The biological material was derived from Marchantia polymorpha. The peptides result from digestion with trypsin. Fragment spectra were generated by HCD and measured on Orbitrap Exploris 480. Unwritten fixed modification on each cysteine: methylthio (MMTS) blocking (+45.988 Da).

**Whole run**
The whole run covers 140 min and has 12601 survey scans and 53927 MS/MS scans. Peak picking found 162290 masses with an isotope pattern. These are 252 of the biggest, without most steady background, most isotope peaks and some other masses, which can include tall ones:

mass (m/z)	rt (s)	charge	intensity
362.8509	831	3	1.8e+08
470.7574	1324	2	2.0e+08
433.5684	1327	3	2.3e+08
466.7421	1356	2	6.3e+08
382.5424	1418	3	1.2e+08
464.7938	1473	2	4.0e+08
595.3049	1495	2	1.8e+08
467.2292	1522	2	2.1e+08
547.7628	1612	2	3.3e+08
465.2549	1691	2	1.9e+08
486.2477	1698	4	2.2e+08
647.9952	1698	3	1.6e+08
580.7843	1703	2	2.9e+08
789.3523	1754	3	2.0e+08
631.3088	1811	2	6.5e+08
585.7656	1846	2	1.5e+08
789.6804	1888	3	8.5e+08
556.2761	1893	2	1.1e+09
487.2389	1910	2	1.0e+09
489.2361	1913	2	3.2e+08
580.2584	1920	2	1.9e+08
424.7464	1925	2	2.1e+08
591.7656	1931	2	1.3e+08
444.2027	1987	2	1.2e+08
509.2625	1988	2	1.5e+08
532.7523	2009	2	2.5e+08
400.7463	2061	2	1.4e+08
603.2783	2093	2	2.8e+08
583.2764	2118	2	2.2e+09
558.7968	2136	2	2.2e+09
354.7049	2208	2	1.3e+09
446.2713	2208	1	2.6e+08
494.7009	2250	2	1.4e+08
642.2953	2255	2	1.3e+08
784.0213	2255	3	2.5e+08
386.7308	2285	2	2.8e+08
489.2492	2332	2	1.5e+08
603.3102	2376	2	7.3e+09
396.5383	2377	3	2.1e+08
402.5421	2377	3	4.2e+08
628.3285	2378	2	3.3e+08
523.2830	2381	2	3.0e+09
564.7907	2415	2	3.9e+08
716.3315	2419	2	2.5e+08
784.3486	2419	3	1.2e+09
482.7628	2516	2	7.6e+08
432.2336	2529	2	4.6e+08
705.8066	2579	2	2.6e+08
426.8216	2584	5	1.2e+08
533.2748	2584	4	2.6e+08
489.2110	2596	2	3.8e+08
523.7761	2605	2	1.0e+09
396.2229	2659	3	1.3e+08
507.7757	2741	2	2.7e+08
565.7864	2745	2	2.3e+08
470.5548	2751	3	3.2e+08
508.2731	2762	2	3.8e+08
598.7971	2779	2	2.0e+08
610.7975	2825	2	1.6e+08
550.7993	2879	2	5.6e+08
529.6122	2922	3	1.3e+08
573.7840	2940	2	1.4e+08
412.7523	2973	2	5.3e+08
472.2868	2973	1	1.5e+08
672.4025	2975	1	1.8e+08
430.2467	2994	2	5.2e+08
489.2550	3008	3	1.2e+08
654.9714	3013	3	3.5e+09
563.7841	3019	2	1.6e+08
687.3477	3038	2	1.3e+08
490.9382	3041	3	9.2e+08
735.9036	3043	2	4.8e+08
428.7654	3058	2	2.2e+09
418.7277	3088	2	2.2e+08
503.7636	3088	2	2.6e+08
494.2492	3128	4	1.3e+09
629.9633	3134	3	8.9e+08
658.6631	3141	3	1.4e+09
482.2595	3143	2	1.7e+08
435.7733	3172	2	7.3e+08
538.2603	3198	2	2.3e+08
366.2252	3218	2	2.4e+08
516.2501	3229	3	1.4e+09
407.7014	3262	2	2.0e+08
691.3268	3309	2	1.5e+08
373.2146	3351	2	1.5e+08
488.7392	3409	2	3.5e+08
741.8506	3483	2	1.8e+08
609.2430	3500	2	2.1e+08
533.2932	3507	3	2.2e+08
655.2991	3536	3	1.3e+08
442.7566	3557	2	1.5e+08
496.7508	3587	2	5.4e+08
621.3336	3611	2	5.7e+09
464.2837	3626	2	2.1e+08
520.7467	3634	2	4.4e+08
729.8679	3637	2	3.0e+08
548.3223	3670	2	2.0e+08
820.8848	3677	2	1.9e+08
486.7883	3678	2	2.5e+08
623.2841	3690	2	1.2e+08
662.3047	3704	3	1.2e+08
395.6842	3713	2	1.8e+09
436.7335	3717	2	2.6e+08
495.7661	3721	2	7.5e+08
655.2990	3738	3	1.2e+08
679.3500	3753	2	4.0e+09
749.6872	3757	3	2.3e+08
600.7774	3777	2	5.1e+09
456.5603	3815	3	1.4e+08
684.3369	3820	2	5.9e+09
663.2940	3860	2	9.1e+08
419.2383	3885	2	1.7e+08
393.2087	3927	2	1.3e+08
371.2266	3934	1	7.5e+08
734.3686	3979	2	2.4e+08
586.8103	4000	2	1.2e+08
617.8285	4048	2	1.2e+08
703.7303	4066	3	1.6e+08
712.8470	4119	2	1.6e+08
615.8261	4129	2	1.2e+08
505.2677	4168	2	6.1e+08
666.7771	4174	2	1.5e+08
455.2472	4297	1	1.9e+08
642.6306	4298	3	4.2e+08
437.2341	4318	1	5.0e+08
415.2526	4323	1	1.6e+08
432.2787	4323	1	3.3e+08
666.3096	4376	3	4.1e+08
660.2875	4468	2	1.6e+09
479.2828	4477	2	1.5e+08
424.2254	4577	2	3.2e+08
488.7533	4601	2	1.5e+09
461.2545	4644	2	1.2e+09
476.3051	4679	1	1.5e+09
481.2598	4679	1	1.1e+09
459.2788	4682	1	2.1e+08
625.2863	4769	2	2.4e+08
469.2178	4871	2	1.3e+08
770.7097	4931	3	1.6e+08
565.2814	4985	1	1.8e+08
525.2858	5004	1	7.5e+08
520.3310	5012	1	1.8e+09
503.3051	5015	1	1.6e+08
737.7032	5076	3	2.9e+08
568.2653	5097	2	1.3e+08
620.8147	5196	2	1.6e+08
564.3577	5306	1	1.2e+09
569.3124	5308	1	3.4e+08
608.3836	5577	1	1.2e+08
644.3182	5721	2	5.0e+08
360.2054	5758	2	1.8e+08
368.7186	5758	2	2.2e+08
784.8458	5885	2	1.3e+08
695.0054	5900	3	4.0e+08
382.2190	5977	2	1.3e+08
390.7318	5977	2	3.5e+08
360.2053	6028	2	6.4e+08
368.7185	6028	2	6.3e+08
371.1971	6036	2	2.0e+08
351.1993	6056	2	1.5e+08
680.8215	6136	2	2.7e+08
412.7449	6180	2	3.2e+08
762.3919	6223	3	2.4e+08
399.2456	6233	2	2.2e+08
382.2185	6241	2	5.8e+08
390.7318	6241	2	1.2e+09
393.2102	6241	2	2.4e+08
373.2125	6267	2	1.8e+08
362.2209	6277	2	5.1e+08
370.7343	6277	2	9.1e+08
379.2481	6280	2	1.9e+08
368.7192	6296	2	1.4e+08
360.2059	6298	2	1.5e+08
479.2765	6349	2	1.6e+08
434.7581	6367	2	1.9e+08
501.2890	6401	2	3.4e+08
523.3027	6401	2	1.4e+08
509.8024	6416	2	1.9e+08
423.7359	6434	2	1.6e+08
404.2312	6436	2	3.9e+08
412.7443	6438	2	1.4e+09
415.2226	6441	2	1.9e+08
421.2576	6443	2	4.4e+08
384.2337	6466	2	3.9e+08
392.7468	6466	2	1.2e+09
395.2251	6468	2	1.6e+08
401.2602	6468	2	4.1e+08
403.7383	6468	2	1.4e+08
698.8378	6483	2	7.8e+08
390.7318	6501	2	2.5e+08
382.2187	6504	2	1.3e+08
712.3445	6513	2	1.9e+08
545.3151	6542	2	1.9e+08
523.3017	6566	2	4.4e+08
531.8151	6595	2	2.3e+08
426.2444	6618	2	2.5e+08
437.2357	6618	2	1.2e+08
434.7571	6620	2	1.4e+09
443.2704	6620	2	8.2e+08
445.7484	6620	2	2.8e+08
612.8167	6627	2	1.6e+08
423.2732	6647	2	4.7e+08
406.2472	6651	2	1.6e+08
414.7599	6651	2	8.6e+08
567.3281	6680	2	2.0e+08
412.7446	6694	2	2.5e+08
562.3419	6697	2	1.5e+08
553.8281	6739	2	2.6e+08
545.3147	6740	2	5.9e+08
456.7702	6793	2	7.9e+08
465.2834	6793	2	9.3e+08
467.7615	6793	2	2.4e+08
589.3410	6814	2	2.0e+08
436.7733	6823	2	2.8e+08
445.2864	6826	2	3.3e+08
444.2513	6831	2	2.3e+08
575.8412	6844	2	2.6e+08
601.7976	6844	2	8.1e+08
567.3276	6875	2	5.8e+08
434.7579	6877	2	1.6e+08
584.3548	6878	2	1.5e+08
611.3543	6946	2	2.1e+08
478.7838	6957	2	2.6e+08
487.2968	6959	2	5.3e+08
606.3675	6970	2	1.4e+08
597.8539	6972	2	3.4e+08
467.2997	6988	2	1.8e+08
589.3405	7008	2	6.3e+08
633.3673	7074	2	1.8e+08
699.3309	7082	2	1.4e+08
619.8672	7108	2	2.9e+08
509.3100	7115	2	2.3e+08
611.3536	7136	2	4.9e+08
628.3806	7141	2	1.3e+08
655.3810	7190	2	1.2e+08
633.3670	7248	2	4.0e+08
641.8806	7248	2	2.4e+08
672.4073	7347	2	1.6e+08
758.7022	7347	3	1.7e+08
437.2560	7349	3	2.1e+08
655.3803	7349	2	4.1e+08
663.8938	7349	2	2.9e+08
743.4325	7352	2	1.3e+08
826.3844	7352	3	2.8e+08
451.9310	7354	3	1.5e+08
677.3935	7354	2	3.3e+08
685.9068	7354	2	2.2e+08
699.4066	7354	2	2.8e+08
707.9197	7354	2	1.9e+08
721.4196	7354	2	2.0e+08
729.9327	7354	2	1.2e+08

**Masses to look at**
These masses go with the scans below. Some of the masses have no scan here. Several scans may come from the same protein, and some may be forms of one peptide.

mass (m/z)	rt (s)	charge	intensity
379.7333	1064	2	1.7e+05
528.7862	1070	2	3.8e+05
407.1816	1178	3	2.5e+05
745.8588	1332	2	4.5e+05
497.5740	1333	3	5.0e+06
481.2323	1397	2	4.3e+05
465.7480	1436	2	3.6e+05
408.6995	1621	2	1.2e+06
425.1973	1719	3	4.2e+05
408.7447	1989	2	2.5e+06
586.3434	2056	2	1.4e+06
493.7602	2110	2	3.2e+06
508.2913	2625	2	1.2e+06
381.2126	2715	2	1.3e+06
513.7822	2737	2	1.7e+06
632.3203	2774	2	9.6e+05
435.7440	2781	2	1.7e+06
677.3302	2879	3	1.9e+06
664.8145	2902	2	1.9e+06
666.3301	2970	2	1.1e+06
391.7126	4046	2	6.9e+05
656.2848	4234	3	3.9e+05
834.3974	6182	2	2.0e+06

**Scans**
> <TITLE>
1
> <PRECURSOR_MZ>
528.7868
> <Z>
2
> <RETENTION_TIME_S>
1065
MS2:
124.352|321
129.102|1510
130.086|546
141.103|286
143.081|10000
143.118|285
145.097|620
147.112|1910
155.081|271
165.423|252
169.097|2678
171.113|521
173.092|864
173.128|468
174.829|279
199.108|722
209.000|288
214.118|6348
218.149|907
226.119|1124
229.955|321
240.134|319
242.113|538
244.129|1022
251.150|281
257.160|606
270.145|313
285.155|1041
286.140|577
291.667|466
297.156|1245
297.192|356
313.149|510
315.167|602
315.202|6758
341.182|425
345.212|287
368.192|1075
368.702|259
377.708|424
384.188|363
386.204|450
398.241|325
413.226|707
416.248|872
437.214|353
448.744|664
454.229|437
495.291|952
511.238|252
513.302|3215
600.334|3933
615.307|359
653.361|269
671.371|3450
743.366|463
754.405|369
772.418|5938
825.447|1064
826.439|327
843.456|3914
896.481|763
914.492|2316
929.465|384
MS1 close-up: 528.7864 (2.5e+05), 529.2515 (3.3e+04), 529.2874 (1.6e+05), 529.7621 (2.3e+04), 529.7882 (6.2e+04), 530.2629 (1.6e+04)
ID: AAAATASPTPAK
Probability: 0.99
Close rivals: none close
Source protein: NAD(P)-binding domain-containing protein (AXG93_960s1210, A0A176VIE5)
Assignments: y1-H2O = 129.102, y1-NH3 = 130.086, internal-PA-CO = 141.103, b2 = 143.081, internal-AT-CO = 145.097, y1 = 147.112, internal-AT-H2O = 155.081, internal-PA = 169.097, internal-PT-CO = 171.113, internal-AT = 173.092, internal-PT = 199.108, b3 = 214.118, y2 = 218.149, internal-AAT-H2O = 226.119, internal-AAT = 244.129, a4 = 257.160, internal-TPA = 270.145, b4 = 285.155, internal-SPT = 286.140, y6-H2O++ = 291.667, y3-H2O = 297.192, internal-AAAT = 315.167, y3 = 315.202, b5-H2O = 368.192, y8-H2O++ = 377.708, b5 = 386.204, y4-H2O = 398.241, y9-H2O++ = 413.226, y4 = 416.248, y10-H2O++ = 448.744, y5-H2O = 495.291, y5 = 513.302, y6 = 600.334, y7-H2O = 653.361, y7 = 671.371, y8-H2O = 754.405, y8 = 772.418, y9-H2O = 825.447, y9 = 843.456, y10-H2O = 896.481, y10 = 914.492

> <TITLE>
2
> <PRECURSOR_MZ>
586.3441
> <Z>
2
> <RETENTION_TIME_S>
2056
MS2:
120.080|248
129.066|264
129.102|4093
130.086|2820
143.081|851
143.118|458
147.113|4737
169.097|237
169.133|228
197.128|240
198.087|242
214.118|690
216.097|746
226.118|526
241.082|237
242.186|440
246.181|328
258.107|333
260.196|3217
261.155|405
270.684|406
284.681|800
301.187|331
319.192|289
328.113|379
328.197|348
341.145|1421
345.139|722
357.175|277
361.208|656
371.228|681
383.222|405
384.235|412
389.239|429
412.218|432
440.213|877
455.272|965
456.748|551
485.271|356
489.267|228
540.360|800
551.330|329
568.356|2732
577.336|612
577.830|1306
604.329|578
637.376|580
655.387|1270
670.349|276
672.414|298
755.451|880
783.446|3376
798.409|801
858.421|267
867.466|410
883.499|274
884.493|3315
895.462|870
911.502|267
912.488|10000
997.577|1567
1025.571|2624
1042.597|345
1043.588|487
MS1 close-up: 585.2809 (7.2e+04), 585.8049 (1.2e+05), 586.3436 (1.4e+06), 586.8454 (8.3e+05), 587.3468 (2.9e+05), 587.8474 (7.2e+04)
ID: RVQAISQELK
Probability: 0.99
Close rivals: none close
Source protein: Uncharacterized protein (AXG93_4492s1540, A0A176W6C3)
Assignments: y1-H2O = 129.102, y1-NH3 = 130.086, y1 = 147.113, internal-SQ-H2O = 198.087, internal-SQ = 216.097, y2-H2O = 242.186, internal-QE = 258.107, y2 = 260.196, b5++ = 284.681, b6-H2O++ = 319.192, b6++ = 328.197, internal-SQE = 345.139, y3-H2O = 371.228, b7-H2O++ = 383.222, b3 = 384.235, y3 = 389.239, b4 = 455.272, b8++ = 456.748, a5 = 540.360, b5-NH3 = 551.330, b5 = 568.356, parent-H2O++ = 577.336, parent-NH3++ = 577.830, y5 = 604.329, b6-H2O = 637.376, b6 = 655.387, a7 = 755.451, b7 = 783.446, a8 = 884.493, b8-NH3 = 895.462, b8 = 912.488, a9 = 997.577, b9 = 1025.571

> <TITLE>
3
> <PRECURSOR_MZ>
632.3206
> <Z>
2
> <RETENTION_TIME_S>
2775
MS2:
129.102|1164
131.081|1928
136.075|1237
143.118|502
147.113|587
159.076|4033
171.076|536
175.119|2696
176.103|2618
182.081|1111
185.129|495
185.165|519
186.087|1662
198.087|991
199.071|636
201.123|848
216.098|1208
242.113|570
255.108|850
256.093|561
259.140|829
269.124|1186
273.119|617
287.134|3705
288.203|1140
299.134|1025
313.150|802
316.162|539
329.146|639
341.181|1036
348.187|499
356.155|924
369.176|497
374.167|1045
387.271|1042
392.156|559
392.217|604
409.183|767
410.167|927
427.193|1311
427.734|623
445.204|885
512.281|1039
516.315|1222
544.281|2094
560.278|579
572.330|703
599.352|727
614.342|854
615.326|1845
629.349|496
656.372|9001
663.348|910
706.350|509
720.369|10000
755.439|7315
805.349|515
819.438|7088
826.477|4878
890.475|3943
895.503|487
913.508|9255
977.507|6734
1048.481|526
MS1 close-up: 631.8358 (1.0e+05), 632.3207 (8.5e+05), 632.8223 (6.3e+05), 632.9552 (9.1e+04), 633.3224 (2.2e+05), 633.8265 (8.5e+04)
ID: TGQSAVGM(ox)EVLR
Probability: 0.99
Close rivals: none close
Source protein: Major facilitator superfamily (MFS) profile domain-containing protein (AXG93_2202s1010, A0A176W6J6)
Assignments: a2 = 131.081, b2 = 159.076, y1 = 175.119, internal-GQ = 186.087, internal-QS-H2O = 198.087, internal-QS = 216.098, internal-GQS-H2O = 255.108, a3 = 259.140, b3-H2O = 269.124, internal-GQS = 273.119, b3 = 287.134, y2 = 288.203, b4-H2O = 356.155, b4 = 374.167, y3 = 387.271, b5-H2O = 427.193, b5 = 445.204, y4 = 516.315, y5-CH4SO = 599.352, y6-CH4SO = 656.372, y5 = 663.348, y6 = 720.369, y7-CH4SO = 755.439, y7 = 819.438, y8-CH4SO = 826.477, y8 = 890.475, y9-CH4SO = 913.508, y9 = 977.507

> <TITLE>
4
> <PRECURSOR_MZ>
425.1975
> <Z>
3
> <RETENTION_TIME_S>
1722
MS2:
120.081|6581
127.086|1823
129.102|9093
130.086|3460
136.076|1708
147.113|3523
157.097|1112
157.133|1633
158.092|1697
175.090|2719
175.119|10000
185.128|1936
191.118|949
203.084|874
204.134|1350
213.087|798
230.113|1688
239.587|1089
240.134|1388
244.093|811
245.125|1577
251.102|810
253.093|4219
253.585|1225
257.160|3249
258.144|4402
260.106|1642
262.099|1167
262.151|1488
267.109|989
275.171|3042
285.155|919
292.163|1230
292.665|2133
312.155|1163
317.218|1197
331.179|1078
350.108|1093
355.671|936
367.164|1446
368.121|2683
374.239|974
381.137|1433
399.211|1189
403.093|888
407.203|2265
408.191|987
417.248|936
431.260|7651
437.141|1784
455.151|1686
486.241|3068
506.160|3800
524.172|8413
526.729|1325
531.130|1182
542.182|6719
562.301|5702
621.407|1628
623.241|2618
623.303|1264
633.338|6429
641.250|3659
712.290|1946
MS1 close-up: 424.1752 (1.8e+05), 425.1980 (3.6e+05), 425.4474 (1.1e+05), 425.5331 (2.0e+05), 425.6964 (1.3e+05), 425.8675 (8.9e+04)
ID: HDDSSVAMGVQK
Probability: 0.99
Close rivals: none close
Source protein: Major facilitator superfamily (MFS) profile domain-containing protein (AXG93_2202s1010, A0A176W6J6)
Assignments: y1-H2O = 129.102, y1-NH3 = 130.086, y1 = 147.113, internal-GV = 157.097, internal-AM-CO = 175.090, internal-AM = 203.084, b2 = 253.093, y2-H2O = 257.160, y2-NH3 = 258.144, internal-AMG = 260.106, y2 = 275.171, internal-GVQ = 285.155, b3-H2O = 350.108, b3 = 368.121, y3 = 374.239, y4 = 431.260, b4-H2O = 437.141, b4 = 455.151, b5-H2O = 524.172, b5 = 542.182, y5 = 562.301, b6-H2O = 623.241, y6 = 633.338, b6 = 641.250, b7 = 712.290

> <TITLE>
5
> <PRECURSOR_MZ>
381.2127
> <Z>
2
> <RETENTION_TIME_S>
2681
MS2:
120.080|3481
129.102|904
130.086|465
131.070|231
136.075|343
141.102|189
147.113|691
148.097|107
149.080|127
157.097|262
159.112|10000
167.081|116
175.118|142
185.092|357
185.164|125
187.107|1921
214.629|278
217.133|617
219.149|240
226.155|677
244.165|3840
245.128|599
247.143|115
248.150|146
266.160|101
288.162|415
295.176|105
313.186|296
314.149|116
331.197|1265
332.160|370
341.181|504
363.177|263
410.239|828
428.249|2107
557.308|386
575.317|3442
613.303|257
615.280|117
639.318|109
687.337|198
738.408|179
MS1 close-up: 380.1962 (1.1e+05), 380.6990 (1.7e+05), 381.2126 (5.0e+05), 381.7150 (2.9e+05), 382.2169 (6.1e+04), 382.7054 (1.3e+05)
ID: SVFPSPK
Probability: 0.99
Close rivals: none close
Source protein: Tubulin beta chain (AXG93_3818s1120, A0A176VGT6)
Assignments: immonium F = 120.080, y1-H2O = 129.102, y1-NH3 = 130.086, y1 = 147.113, internal-PS-CO = 157.097, a2 = 159.112, internal-PS-H2O = 167.081, internal-PS = 185.092, b2 = 187.107, y4++ = 214.629, internal-FP-CO = 217.133, internal-VF-CO = 219.149, y2-H2O = 226.155, y2 = 244.165, internal-FP = 245.128, internal-VF = 247.143, y5++ = 288.162, y3-H2O = 313.186, internal-FPS-H2O = 314.149, y3 = 331.197, internal-FPS = 332.160, y4-H2O = 410.239, y4 = 428.249, y5-H2O = 557.308, y5 = 575.317

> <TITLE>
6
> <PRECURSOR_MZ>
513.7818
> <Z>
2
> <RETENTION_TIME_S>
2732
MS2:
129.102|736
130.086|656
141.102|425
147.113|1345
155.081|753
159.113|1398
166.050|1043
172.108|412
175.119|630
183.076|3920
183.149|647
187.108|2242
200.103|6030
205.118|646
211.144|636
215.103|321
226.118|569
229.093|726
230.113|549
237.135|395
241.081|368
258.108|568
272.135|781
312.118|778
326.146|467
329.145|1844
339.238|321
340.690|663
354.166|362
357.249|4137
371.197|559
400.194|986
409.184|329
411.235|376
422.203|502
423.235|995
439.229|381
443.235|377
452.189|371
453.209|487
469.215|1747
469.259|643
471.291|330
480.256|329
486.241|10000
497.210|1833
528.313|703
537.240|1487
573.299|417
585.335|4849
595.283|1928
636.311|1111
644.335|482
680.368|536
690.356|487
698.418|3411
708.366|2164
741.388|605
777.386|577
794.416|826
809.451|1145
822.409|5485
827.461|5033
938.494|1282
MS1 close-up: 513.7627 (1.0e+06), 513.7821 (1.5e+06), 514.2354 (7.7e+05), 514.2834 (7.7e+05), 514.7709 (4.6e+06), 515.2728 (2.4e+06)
ID: AQELGGNPLK
Probability: 0.99
Close rivals: none close
Source protein: NAD(P)-binding domain-containing protein (AXG93_960s1210, A0A176VIE5)
Assignments: y1-H2O = 129.102, y1-NH3 = 130.086, y1 = 147.113, a2 = 172.108, b2-NH3 = 183.076, internal-PL-CO = 183.149, b2 = 200.103, internal-PL = 211.144, internal-GGN = 229.093, internal-QE-CO = 230.113, internal-QE = 258.108, b3-NH3 = 312.118, internal-GGNP = 326.146, b3 = 329.145, y3-H2O = 339.238, y3 = 357.249, y9-H2O++ = 469.259, y4 = 471.291, y5 = 528.313, y6 = 585.335, y7 = 698.418, y8-H2O = 809.451, y8 = 827.461, y9-NH3 = 938.494

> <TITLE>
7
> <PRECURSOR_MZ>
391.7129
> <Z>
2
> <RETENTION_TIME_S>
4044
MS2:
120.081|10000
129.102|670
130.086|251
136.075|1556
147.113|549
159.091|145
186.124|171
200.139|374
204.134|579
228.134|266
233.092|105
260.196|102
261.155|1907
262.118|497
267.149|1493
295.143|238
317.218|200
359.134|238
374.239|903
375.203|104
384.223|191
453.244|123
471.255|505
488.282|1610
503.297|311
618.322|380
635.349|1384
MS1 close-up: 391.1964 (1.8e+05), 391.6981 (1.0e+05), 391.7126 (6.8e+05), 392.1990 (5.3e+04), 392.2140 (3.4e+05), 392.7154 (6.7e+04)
ID: FFNLGGK
Probability: 0.99
Close rivals: none close
Source protein: NAD(P)-binding domain-containing protein (AXG93_960s1210, A0A176VIE5)
Assignments: immonium F = 120.081, y1-H2O = 129.102, y1-NH3 = 130.086, y1 = 147.113, y2-H2O = 186.124, internal-NL-CO = 200.139, y2 = 204.134, internal-NL = 228.134, y3 = 261.155, internal-FN = 262.118, a2 = 267.149, b2 = 295.143, y4 = 374.239, internal-FNL = 375.203, y5-NH3 = 471.255, y5 = 488.282, y6-NH3 = 618.322, y6 = 635.349

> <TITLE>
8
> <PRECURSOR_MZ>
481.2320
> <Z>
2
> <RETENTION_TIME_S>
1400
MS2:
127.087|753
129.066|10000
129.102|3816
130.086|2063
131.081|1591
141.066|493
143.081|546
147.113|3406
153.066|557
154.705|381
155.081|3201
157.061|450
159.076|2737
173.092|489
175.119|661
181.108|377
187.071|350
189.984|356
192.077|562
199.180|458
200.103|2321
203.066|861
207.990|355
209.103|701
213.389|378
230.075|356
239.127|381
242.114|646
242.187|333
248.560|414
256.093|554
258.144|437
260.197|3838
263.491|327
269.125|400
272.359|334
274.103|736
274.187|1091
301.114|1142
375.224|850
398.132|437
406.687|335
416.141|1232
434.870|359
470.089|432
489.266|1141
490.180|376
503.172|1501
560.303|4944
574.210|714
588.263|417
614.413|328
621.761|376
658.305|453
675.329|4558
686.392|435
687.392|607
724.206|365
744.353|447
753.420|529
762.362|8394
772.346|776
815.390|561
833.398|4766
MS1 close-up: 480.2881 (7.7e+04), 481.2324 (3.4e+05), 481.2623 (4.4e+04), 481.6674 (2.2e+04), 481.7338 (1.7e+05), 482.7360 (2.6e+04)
ID: GAASDANDLK
Probability: 0.99
Close rivals: none close
Source protein: RNA helicase (Mp_4g04560, A0AAF6B6C8)
Assignments: b2 = 129.066, y1-H2O = 129.102, y1-NH3 = 130.086, internal-AS-CO = 131.081, internal-AS-H2O = 141.066, internal-AA = 143.081, y1 = 147.113, internal-AS = 159.076, internal-DA = 187.071, b3 = 200.103, internal-SD = 203.066, internal-ND = 230.075, y2-H2O = 242.187, internal-ASD-H2O = 256.093, y2 = 260.197, b4-H2O = 269.125, internal-ASD = 274.103, internal-DAN = 301.114, y3 = 375.224, internal-DAND = 416.141, y4 = 489.266, y5 = 560.303, y6-NH3 = 658.305, y6 = 675.329, y7-H2O = 744.353, y7 = 762.362, y8-H2O = 815.390, y8 = 833.398

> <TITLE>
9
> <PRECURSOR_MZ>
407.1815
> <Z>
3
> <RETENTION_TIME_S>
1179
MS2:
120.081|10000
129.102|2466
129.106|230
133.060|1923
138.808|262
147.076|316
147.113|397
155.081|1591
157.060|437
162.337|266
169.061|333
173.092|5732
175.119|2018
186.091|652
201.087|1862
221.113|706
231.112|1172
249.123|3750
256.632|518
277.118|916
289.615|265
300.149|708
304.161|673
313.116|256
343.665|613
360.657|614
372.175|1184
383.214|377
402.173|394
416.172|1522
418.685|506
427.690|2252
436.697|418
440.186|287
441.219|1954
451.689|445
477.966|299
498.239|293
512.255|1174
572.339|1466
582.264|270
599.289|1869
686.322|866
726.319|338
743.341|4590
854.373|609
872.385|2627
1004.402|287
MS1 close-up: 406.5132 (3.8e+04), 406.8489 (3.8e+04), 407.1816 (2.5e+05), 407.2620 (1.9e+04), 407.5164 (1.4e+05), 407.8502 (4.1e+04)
ID: AEFEGSSAHER
Probability: 0.99
Close rivals: none close
Source protein: RNA helicase (Mp_4g04560, A0AAF6B6C8)
Assignments: immonium F = 120.081, a2 = 173.092, y1 = 175.119, b2 = 201.087, y3++ = 221.113, internal-EF-CO = 249.123, y4++ = 256.632, internal-EF = 277.118, y5++ = 300.149, y2 = 304.161, y6++ = 343.665, y7++ = 372.175, y8-H2O++ = 427.690, y8++ = 436.697, y3 = 441.219, y4 = 512.255, y5-NH3 = 582.264, y5 = 599.289, y6 = 686.322, y7-NH3 = 726.319, y7 = 743.341, y8-H2O = 854.373, y8 = 872.385

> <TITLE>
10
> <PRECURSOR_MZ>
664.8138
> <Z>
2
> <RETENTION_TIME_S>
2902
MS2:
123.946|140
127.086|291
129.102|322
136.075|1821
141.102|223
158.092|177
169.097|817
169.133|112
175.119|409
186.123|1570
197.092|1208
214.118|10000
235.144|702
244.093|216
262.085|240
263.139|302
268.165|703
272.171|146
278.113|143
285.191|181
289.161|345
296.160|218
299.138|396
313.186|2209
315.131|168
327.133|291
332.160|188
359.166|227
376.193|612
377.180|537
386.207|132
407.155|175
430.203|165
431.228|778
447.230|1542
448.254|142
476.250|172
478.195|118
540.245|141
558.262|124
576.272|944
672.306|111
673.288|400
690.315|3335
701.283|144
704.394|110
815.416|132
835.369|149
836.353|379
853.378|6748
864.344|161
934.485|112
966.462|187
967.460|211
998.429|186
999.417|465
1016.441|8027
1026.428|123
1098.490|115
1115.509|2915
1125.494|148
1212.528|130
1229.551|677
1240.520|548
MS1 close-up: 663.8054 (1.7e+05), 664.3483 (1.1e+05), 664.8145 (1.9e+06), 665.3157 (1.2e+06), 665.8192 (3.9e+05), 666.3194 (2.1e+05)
ID: VNVYYNEASGGR
Probability: 0.99
Close rivals: none close
Source protein: a variant or close relative of Tubulin beta chain (AXG93_3818s1120, A0A176VGT6)
Assignments: immonium Y = 136.075, y1-NH3 = 158.092, y1 = 175.119, a2 = 186.123, b2-NH3 = 197.092, b2 = 214.118, internal-VY-CO = 235.144, internal-NE = 244.093, internal-VY = 263.139, internal-YN = 278.113, a3 = 285.191, y3 = 289.161, b3-NH3 = 296.160, internal-YY-CO = 299.138, b3 = 313.186, internal-NEA = 315.131, internal-YY = 327.133, y4-NH3 = 359.166, y4 = 376.193, internal-NVY = 377.180, internal-YNE = 407.155, y5-NH3 = 430.203, y5 = 447.230, a4 = 448.254, b4 = 476.250, internal-YNEA = 478.195, internal-NVYY = 540.245, y10++ = 558.262, y6 = 576.272, y7-H2O = 672.306, y7-NH3 = 673.288, y7 = 690.315, y8-H2O = 835.369, y8-NH3 = 836.353, y8 = 853.378, y9-H2O = 998.429, y9-NH3 = 999.417, y9 = 1016.441, y10-NH3 = 1098.490, y10 = 1115.509, y11-NH3 = 1212.528, y11 = 1229.551

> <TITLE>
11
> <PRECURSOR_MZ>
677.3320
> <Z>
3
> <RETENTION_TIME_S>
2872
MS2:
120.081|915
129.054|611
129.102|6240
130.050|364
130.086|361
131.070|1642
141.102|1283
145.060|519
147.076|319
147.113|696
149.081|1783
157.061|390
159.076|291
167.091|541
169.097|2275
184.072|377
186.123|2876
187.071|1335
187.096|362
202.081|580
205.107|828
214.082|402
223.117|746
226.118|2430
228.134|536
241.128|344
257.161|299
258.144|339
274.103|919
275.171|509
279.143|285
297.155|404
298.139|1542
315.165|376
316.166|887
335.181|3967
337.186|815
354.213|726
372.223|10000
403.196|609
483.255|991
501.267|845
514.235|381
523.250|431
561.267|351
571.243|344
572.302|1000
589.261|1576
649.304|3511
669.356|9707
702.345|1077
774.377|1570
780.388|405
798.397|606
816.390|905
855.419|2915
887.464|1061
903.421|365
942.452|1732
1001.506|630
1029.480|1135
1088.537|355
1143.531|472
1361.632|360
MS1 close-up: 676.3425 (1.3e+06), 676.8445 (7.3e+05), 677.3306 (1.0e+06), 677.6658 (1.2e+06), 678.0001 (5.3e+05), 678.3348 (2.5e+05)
ID: GKPAFSGELNSSGEPAEPQK
Probability: 0.99
Close rivals: none close
Source protein: Uncharacterized protein (AXG93_4492s1540, A0A176W6C3)
Assignments: immonium F = 120.081, y1-H2O = 129.102, y1-NH3 = 130.086, internal-SG = 145.060, y1 = 147.113, internal-GE-CO = 159.076, b2-NH3 = 169.097, internal-NS-H2O = 184.072, b2 = 186.123, internal-GE = 187.071, internal-NS = 202.081, internal-PQ = 226.118, internal-LN = 228.134, y2-H2O = 257.161, y2-NH3 = 258.144, internal-SGE = 274.103, y2 = 275.171, internal-LNS-H2O = 297.155, internal-EPA = 298.139, internal-LNS = 315.165, internal-PAF = 316.166, y6++ = 335.181, b4-NH3 = 337.186, b4 = 354.213, y3 = 372.223, internal-PAFS = 403.196, y4-H2O = 483.255, y4 = 501.267, internal-PAEPQ = 523.250, y5 = 572.302, internal-PAFSGE = 589.261, y6 = 669.356, b8 = 774.377, y7-H2O = 780.388, y7 = 798.397, y8 = 855.419, b9 = 887.464, y9 = 942.452, b10 = 1001.506, y10 = 1029.480, b11 = 1088.537, y11 = 1143.531, b14 = 1361.632

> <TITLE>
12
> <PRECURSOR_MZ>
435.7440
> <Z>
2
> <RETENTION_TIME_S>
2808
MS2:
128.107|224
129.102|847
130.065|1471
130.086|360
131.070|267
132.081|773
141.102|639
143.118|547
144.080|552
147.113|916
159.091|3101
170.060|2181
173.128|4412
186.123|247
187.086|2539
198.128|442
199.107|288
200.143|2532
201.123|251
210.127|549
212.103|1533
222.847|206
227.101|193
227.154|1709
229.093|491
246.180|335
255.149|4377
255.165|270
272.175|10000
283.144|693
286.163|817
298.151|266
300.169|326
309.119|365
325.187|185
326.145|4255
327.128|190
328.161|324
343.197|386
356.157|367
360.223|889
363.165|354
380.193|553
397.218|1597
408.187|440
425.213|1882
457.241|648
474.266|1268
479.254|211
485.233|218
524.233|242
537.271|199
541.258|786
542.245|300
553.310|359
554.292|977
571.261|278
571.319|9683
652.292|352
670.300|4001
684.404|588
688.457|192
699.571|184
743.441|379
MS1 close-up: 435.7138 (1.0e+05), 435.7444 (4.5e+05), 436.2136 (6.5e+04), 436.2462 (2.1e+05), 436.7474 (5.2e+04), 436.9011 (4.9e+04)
ID: WIPNNVK
Probability: 0.99
Close rivals: none close
Source protein: Tubulin beta chain (AXG93_3818s1120, A0A176VGT6)
Assignments: y1-H2O = 129.102, y1-NH3 = 130.086, y1 = 147.113, immonium W = 159.091, internal-PN = 212.103, internal-NN = 229.093, y2 = 246.180, a2 = 272.175, y5++ = 286.163, b2 = 300.169, internal-IPN = 325.187, internal-PNN = 326.145, internal-NNV = 328.161, y3-NH3 = 343.197, y3 = 360.223, b3 = 397.218, internal-PNNV = 425.213, y4-NH3 = 457.241, y4 = 474.266, y5-NH3 = 554.292, y5 = 571.319, y6 = 684.404

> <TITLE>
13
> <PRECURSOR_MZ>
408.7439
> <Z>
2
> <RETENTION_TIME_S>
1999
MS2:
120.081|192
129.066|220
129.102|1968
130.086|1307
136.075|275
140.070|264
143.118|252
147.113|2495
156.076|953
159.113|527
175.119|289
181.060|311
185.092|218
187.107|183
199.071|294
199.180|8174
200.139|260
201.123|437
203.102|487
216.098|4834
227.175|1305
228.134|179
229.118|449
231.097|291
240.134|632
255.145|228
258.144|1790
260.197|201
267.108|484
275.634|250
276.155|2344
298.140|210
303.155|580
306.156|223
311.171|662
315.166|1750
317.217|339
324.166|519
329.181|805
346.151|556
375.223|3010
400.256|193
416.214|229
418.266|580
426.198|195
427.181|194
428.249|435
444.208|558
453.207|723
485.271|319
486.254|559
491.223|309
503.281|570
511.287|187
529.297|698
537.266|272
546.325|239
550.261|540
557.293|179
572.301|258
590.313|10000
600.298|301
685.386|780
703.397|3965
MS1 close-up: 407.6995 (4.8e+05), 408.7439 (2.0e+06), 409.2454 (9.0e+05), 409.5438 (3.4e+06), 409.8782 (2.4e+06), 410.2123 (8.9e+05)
ID: LLSQVEK
Probability: 0.95
Close rivals: none close
Source protein: DUF1118 domain-containing protein (AXG93_2528s1640, A0A176WNR3)
Assignments: y1-H2O = 129.102, y1-NH3 = 130.086, y1 = 147.113, a2 = 199.180, internal-QV-CO = 200.139, internal-LS = 201.123, internal-SQ = 216.098, b2 = 227.175, internal-QV = 228.134, internal-VE = 229.118, y2-H2O = 258.144, y2 = 276.155, internal-LSQ-H2O = 311.171, internal-SQV = 315.166, internal-LSQ = 329.181, y3 = 375.223, internal-LSQV = 428.249, internal-SQVE = 444.208, y4-H2O = 485.271, y4-NH3 = 486.254, y4 = 503.281, y5-H2O = 572.301, y5 = 590.313, y6-H2O = 685.386, y6 = 703.397
Probable co-eluting peptide: SVHEPMQTGLK (3+), giving b2 = 187.107, y2 = 260.197, y3 = 317.217, b3 = 324.166, y4 = 418.266, b4 = 453.207, y5 = 546.325, b5 = 550.261

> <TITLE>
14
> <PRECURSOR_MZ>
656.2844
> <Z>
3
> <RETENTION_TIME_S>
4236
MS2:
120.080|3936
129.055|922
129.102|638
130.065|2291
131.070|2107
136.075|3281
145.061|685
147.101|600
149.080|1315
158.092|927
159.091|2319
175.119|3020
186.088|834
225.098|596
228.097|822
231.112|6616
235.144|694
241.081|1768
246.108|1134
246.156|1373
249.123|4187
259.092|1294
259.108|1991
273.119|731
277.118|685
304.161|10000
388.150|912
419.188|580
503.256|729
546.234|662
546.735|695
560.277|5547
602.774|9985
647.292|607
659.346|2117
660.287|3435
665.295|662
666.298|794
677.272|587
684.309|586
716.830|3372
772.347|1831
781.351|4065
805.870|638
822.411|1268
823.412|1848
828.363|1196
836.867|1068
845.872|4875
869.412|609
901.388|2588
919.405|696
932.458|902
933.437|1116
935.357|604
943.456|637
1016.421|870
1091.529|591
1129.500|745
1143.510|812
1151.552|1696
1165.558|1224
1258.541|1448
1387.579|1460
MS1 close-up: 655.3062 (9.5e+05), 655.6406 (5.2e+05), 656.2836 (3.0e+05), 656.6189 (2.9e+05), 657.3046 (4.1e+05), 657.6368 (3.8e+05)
ID: EFEELDIREEEEDER
Probability: 0.99
Close rivals: none close
Source protein: Uncharacterized protein (AXG93_4009s1260, A0A176W413)
Assignments: immonium F = 120.080, y1-NH3 = 158.092, y1 = 175.119, internal-EE-H2O = 241.081, a2 = 249.123, internal-EE = 259.092, b2-H2O = 259.108, b2 = 277.118, y2 = 304.161, b3-H2O = 388.150, y3 = 419.188, y8++ = 546.234, y8++ isotope = 546.735, y9++ = 602.774, y10++ = 660.287, y5 = 677.272, y11++ = 716.830, y12-H2O++ = 772.347, y12++ = 781.351, y13-H2O++ = 836.867, y13++ = 845.872, y14++ = 919.405, y7 = 935.357
Probable co-eluting peptide: NAHSATTWSGQYVGGAEAR (3+), giving b2 = 186.088, y2 = 246.156, y5 = 503.256, y6 = 560.277, y7 = 659.346, y8 = 822.411

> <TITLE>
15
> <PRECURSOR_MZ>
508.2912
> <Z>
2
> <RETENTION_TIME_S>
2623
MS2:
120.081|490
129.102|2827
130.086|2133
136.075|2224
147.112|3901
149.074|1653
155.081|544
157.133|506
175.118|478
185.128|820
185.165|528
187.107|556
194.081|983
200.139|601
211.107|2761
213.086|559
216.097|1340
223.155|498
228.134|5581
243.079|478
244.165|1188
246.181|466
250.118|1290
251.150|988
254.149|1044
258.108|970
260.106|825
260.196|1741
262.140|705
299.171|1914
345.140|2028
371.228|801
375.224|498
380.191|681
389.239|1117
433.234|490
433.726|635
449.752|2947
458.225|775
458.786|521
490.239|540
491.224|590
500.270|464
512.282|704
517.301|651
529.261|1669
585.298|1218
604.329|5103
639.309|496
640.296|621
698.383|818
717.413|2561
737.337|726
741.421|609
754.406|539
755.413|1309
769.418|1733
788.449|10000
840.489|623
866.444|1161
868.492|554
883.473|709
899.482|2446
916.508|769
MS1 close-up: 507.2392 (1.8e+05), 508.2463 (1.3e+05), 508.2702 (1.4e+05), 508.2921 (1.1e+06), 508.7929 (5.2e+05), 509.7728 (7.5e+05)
Against scan 2, the neutral mass is about 156.11 Da lighter. Recurring here: scan 2's y1, y2, y3 and y5. Moved by the same mass: scan 2's b3 to 228.134 (b2 here), b4 to 299.171 (b3 here).
ID: VQAISQELK
Probability: 0.99
Close rivals: none close
Source protein: Uncharacterized protein (AXG93_4492s1540, A0A176W6C3)
Assignments: y1-H2O = 129.102, y1-NH3 = 130.086, y1 = 147.112, internal-AI-CO = 157.133, internal-AI = 185.128, a2 = 200.139, b2-NH3 = 211.107, internal-SQ = 216.097, b2 = 228.134, internal-QE = 258.108, y2 = 260.196, b3 = 299.171, internal-SQE = 345.140, y3-H2O = 371.228, y3 = 389.239, y8-H2O++ = 449.752, internal-ISQE = 458.225, y4-NH3 = 500.270, y4 = 517.301, y5 = 604.329, y6 = 717.413, y7 = 788.449, y8-NH3 = 899.482, y8 = 916.508

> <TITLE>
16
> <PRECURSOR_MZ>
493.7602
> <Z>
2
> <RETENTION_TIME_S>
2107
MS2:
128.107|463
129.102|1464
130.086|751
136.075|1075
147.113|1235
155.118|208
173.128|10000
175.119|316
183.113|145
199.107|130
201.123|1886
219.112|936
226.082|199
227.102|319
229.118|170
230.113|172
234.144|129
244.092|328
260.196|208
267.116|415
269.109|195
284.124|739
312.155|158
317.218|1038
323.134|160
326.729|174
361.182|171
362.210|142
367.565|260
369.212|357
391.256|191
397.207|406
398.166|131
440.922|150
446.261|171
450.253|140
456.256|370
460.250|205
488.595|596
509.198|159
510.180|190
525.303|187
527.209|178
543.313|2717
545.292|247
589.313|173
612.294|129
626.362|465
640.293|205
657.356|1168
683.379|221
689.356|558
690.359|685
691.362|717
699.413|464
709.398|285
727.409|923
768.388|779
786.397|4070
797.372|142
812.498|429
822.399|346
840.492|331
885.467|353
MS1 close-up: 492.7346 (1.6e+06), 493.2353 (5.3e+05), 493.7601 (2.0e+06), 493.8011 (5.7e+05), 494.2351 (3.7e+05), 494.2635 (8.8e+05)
ID: TVENPEGLK
Probability: 0.99
Close rivals: none close
Source protein: RRM domain-containing protein (AXG93_2121s1280, A0A176WBZ5)
Assignments: y1-H2O = 129.102, y1-NH3 = 130.086, y1 = 147.113, a2 = 173.128, b2-H2O = 183.113, internal-PE-CO = 199.107, b2 = 201.123, internal-EN-H2O = 226.082, internal-PE = 227.102, internal-VE = 229.118, internal-EN = 244.092, y2 = 260.196, internal-PEG = 284.124, b3-H2O = 312.155, y3 = 317.218, internal-PEGL = 397.207, internal-NPEG = 398.166, y4 = 446.261, y5-H2O = 525.303, y5 = 543.313, y6 = 657.356, y7-H2O = 768.388, y7 = 786.397, b8-H2O = 822.399, y8 = 885.467

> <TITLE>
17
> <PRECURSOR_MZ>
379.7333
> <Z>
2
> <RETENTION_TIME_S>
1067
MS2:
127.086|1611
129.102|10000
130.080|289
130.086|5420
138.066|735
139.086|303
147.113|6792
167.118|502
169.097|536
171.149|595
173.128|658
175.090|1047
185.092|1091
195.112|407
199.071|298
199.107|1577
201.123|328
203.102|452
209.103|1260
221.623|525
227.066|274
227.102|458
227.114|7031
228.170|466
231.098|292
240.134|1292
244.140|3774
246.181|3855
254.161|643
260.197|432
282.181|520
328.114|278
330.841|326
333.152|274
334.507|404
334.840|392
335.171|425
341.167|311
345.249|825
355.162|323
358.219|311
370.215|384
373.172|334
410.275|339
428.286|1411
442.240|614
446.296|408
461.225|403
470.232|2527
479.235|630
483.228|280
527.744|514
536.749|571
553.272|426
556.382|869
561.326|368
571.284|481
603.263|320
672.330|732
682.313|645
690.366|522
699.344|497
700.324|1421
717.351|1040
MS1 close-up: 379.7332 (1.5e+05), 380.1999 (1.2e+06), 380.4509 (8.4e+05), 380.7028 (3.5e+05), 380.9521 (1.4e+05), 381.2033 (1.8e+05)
ID: AMKPALK
Probability: 0.95
Close rivals: none close
Source protein: Uncharacterized protein (AXG93_4492s1540, A0A176W6C3)
Assignments: y1-H2O = 129.102, y1-NH3 = 130.086, y1 = 147.113, a2 = 175.090, y2 = 260.197, internal-PAL = 282.181, y4-H2O = 410.275, y4 = 428.286, y5 = 556.382
Probable co-eluting peptide: SRPETEKEDTVVK (4+), giving b2 = 244.140, y2 = 246.181, y3 = 345.249, y4 = 446.296, b4 = 470.232, y5 = 561.326, b5 = 571.284, y6 = 690.366, b6 = 700.324

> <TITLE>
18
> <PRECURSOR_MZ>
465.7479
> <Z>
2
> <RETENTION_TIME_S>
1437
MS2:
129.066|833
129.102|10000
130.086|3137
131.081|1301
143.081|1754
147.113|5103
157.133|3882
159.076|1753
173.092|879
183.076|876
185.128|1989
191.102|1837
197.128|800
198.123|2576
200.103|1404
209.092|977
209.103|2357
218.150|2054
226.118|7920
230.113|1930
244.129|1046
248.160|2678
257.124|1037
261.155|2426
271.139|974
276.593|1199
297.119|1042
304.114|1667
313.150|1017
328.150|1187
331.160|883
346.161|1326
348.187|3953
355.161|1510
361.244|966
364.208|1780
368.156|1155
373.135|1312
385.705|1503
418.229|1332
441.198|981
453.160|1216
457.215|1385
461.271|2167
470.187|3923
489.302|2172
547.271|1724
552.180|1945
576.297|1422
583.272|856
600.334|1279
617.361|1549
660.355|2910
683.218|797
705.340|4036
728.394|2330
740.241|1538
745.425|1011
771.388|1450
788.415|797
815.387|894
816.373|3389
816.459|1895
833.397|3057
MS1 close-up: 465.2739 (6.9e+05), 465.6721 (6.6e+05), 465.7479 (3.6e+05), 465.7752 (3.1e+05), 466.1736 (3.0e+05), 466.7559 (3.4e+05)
ID: AAQLEAEAK
Probability: 0.99
Close rivals: none close
Source protein: NAD(P)-binding domain-containing protein (AXG93_960s1210, A0A176VIE5)
Assignments: y1-H2O = 129.102, y1-NH3 = 130.086, b2 = 143.081, y1 = 147.113, y2 = 218.150, b3 = 271.139, y7-H2O++ = 385.705, y4 = 418.229, y5 = 547.271, y6 = 660.355, y7-NH3 = 771.388, y7 = 788.415

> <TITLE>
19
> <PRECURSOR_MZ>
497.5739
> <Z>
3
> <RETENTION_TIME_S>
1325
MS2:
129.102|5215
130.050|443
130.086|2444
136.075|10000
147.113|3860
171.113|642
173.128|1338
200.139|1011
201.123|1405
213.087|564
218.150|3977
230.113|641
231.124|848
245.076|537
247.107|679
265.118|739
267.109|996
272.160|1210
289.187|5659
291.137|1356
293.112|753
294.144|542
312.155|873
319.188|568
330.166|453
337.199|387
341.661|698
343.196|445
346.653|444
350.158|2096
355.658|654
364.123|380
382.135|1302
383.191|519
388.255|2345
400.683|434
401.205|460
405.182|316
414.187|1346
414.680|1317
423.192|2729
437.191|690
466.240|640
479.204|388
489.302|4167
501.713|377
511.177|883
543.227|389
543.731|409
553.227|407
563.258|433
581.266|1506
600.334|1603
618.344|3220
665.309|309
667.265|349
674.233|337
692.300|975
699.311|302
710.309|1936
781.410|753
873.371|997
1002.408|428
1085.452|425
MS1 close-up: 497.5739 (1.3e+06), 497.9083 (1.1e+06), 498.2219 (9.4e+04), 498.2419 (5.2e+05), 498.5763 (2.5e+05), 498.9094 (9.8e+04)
ID: AKHEDEYETVAAK
Probability: 0.99
Close rivals: none close
Source protein: Urea-proton symporter DUR3 (Mp_3g03370, A0AAF6AX03)
Assignments: y1-H2O = 129.102, y1-NH3 = 130.086, immonium Y = 136.075, y1 = 147.113, internal-VA = 171.113, b2 = 200.139, y2-NH3 = 201.123, y2 = 218.150, internal-ED = 245.076, internal-EY-CO = 265.118, internal-HE = 267.109, y3-NH3 = 272.160, y3 = 289.187, b5++ = 291.137, internal-EY = 293.112, internal-ETV-H2O = 312.155, b3-H2O = 319.188, internal-ETV = 330.166, b3 = 337.199, internal-TVAA = 343.196, b6-H2O++ = 346.653, b6++ = 355.658, internal-HED-H2O = 364.123, internal-HED = 382.135, y4 = 388.255, internal-ETVA = 401.205, b7++ = 437.191, b4 = 466.240, y5 = 489.302, b8++ = 501.713, internal-HEDE = 511.177, b9-H2O++ = 543.227, b9-H2O++ isotope = 543.731, b5-H2O = 563.258, b5 = 581.266, y6-H2O = 600.334, y6 = 618.344, b6-H2O = 692.300, b6 = 710.309, y7 = 781.410, b7 = 873.371, b8 = 1002.408, b9-H2O = 1085.452

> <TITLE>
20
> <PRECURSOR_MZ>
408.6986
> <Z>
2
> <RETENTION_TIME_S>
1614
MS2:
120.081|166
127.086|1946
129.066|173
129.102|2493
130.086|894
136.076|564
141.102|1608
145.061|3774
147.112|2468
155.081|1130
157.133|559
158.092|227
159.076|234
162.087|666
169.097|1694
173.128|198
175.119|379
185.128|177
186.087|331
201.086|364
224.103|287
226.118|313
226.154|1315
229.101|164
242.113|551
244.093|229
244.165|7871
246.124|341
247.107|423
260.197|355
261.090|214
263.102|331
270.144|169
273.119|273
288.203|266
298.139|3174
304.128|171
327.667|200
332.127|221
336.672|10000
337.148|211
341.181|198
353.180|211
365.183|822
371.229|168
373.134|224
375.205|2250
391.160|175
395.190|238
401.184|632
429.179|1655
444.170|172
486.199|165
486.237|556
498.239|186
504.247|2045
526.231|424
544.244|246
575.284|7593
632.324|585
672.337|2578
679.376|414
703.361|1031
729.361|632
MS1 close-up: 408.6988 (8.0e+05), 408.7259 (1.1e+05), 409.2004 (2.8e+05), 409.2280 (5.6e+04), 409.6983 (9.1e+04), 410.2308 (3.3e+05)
ID: SGPAEMPK
Probability: 0.99
Close rivals: none close
Source protein: Uncharacterized protein (AXG93_4492s1540, A0A176W6C3)
Assignments: internal-GP-CO = 127.086, y1-H2O = 129.102, y1-NH3 = 130.086, internal-PA-CO = 141.102, b2 = 145.061, y1 = 147.112, internal-GP = 155.081, internal-PA = 169.097, internal-AE = 201.086, b3-H2O = 224.103, internal-GPA = 226.118, y2-H2O = 226.154, internal-MP = 229.101, b3 = 242.113, y2 = 244.165, internal-EM = 261.090, internal-PAE = 298.139, y6-H2O++ = 327.667, internal-AEM = 332.127, y6++ = 336.672, y7++ = 365.183, y3 = 375.205, internal-PAEM = 429.179, y4-H2O = 486.237, y4 = 504.247, internal-PAEMP = 526.231, y5 = 575.284, y6 = 672.337, y7 = 729.361

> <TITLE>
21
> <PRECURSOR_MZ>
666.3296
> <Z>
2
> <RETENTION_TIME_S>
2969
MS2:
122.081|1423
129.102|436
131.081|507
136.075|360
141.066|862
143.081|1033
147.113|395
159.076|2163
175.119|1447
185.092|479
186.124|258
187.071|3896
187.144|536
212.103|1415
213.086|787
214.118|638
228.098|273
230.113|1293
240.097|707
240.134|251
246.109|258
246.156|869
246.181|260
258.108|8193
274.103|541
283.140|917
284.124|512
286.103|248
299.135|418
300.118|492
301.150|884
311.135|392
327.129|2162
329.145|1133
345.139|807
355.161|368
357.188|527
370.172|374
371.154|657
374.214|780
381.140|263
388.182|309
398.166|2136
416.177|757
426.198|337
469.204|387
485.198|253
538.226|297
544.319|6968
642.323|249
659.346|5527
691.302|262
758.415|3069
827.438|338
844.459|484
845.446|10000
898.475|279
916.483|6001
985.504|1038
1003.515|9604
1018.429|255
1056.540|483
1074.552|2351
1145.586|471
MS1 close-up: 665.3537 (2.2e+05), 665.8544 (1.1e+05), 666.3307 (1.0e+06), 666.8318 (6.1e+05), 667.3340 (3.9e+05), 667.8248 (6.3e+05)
ID: ADAASASVDGLQAR
Probability: 0.99
Close rivals: none close
Source protein: NAD(P)-binding domain-containing protein (AXG93_960s1210, A0A176VIE5)
Assignments: internal-AA = 143.081, a2 = 159.076, y1 = 175.119, b2 = 187.071, internal-SAS-H2O = 228.098, a3 = 230.113, b3-H2O = 240.097, internal-SAS = 246.109, y2 = 246.156, b3 = 258.108, a4 = 301.150, b4-H2O = 311.135, b4 = 329.145, internal-DAAS = 345.139, y3-NH3 = 357.188, y3 = 374.214, a5 = 388.182, b5-H2O = 398.166, b5 = 416.177, b6-H2O = 469.204, y5 = 544.319, y6-NH3 = 642.323, y6 = 659.346, y7 = 758.415, y8-H2O = 827.438, y8 = 845.446, y9-H2O = 898.475, y9 = 916.483, y10-H2O = 985.504, y10 = 1003.515, y11-H2O = 1056.540, y11 = 1074.552, y12 = 1145.586

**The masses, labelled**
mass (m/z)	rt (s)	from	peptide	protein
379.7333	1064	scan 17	AMKPALK	Uncharacterized protein (A0A176W6C3)
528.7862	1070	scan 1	AAAATASPTPAK	NAD(P)-binding domain-containing protein (A0A176VIE5)
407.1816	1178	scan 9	AEFEGSSAHER	RNA helicase (A0AAF6B6C8)
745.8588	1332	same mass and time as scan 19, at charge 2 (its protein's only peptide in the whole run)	AKHEDEYETVAAK	Urea-proton symporter DUR3 (A0AAF6AX03) (rests on one peptide)
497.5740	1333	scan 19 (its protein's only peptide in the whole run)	AKHEDEYETVAAK	Urea-proton symporter DUR3 (A0AAF6AX03) (rests on one peptide)
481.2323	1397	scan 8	GAASDANDLK	RNA helicase (A0AAF6B6C8)
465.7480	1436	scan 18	AAQLEAEAK	NAD(P)-binding domain-containing protein (A0A176VIE5)
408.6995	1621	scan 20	SGPAEMPK	Uncharacterized protein (A0A176W6C3)
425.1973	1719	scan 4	HDDSSVAMGVQK	Major facilitator superfamily (MFS) profile domain-containing protein (A0A176W6J6)
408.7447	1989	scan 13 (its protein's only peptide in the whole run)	LLSQVEK	DUF1118 domain-containing protein (A0A176WNR3) (rests on one peptide)
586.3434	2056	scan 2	RVQAISQELK	Uncharacterized protein (A0A176W6C3)
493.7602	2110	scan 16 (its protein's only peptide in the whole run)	TVENPEGLK	RRM domain-containing protein (A0A176WBZ5) (rests on one peptide)
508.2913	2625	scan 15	VQAISQELK	Uncharacterized protein (A0A176W6C3)
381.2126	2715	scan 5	SVFPSPK	Tubulin beta chain (A0A176VGT6)
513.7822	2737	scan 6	AQELGGNPLK	NAD(P)-binding domain-containing protein (A0A176VIE5)
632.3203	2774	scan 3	TGQSAVGM(ox)EVLR	Major facilitator superfamily (MFS) profile domain-containing protein (A0A176W6J6)
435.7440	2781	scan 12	WIPNNVK	Tubulin beta chain (A0A176VGT6)
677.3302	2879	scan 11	GKPAFSGELNSSGEPAEPQK	Uncharacterized protein (A0A176W6C3)
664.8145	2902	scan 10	VNVYYNEASGGR	a variant or close relative of Tubulin beta chain (A0A176VGT6)
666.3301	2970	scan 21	ADAASASVDGLQAR	NAD(P)-binding domain-containing protein (A0A176VIE5)
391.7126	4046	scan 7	FFNLGGK	NAD(P)-binding domain-containing protein (A0A176VIE5)
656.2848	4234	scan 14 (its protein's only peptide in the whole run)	EFEELDIREEEEDER	Uncharacterized protein (A0A176W413) (rests on one peptide)
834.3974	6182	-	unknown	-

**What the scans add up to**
- Scans 1, 6, 7, 18 and 21: 5 peptides of NAD(P)-binding domain-containing protein (AXG93_960s1210, A0A176VIE5). These scans cover residues 138-144, 481-489, 509-532 and 599-610 of its 630 residues.
- Scans 2, 11, 15, 17 and 20: 5 peptides of Uncharacterized protein (AXG93_4492s1540, A0A176W6C3). These scans cover residues 10-44 and 164-173 of its 1023 residues.
- Scans 3 and 4: 2 peptides of Major facilitator superfamily (MFS) profile domain-containing protein (AXG93_2202s1010, A0A176W6J6). These scans cover residues 2-13 and 272-283 of its 571 residues.
- Scans 5, 10 and 12: 3 peptides of Tubulin beta chain (AXG93_3818s1120, A0A176VGT6) or of its close relatives.
- Scans 8 and 9: 2 peptides of RNA helicase (Mp_4g04560, A0AAF6B6C8). These scans cover residues 14-24 and 506-515 of its 1304 residues.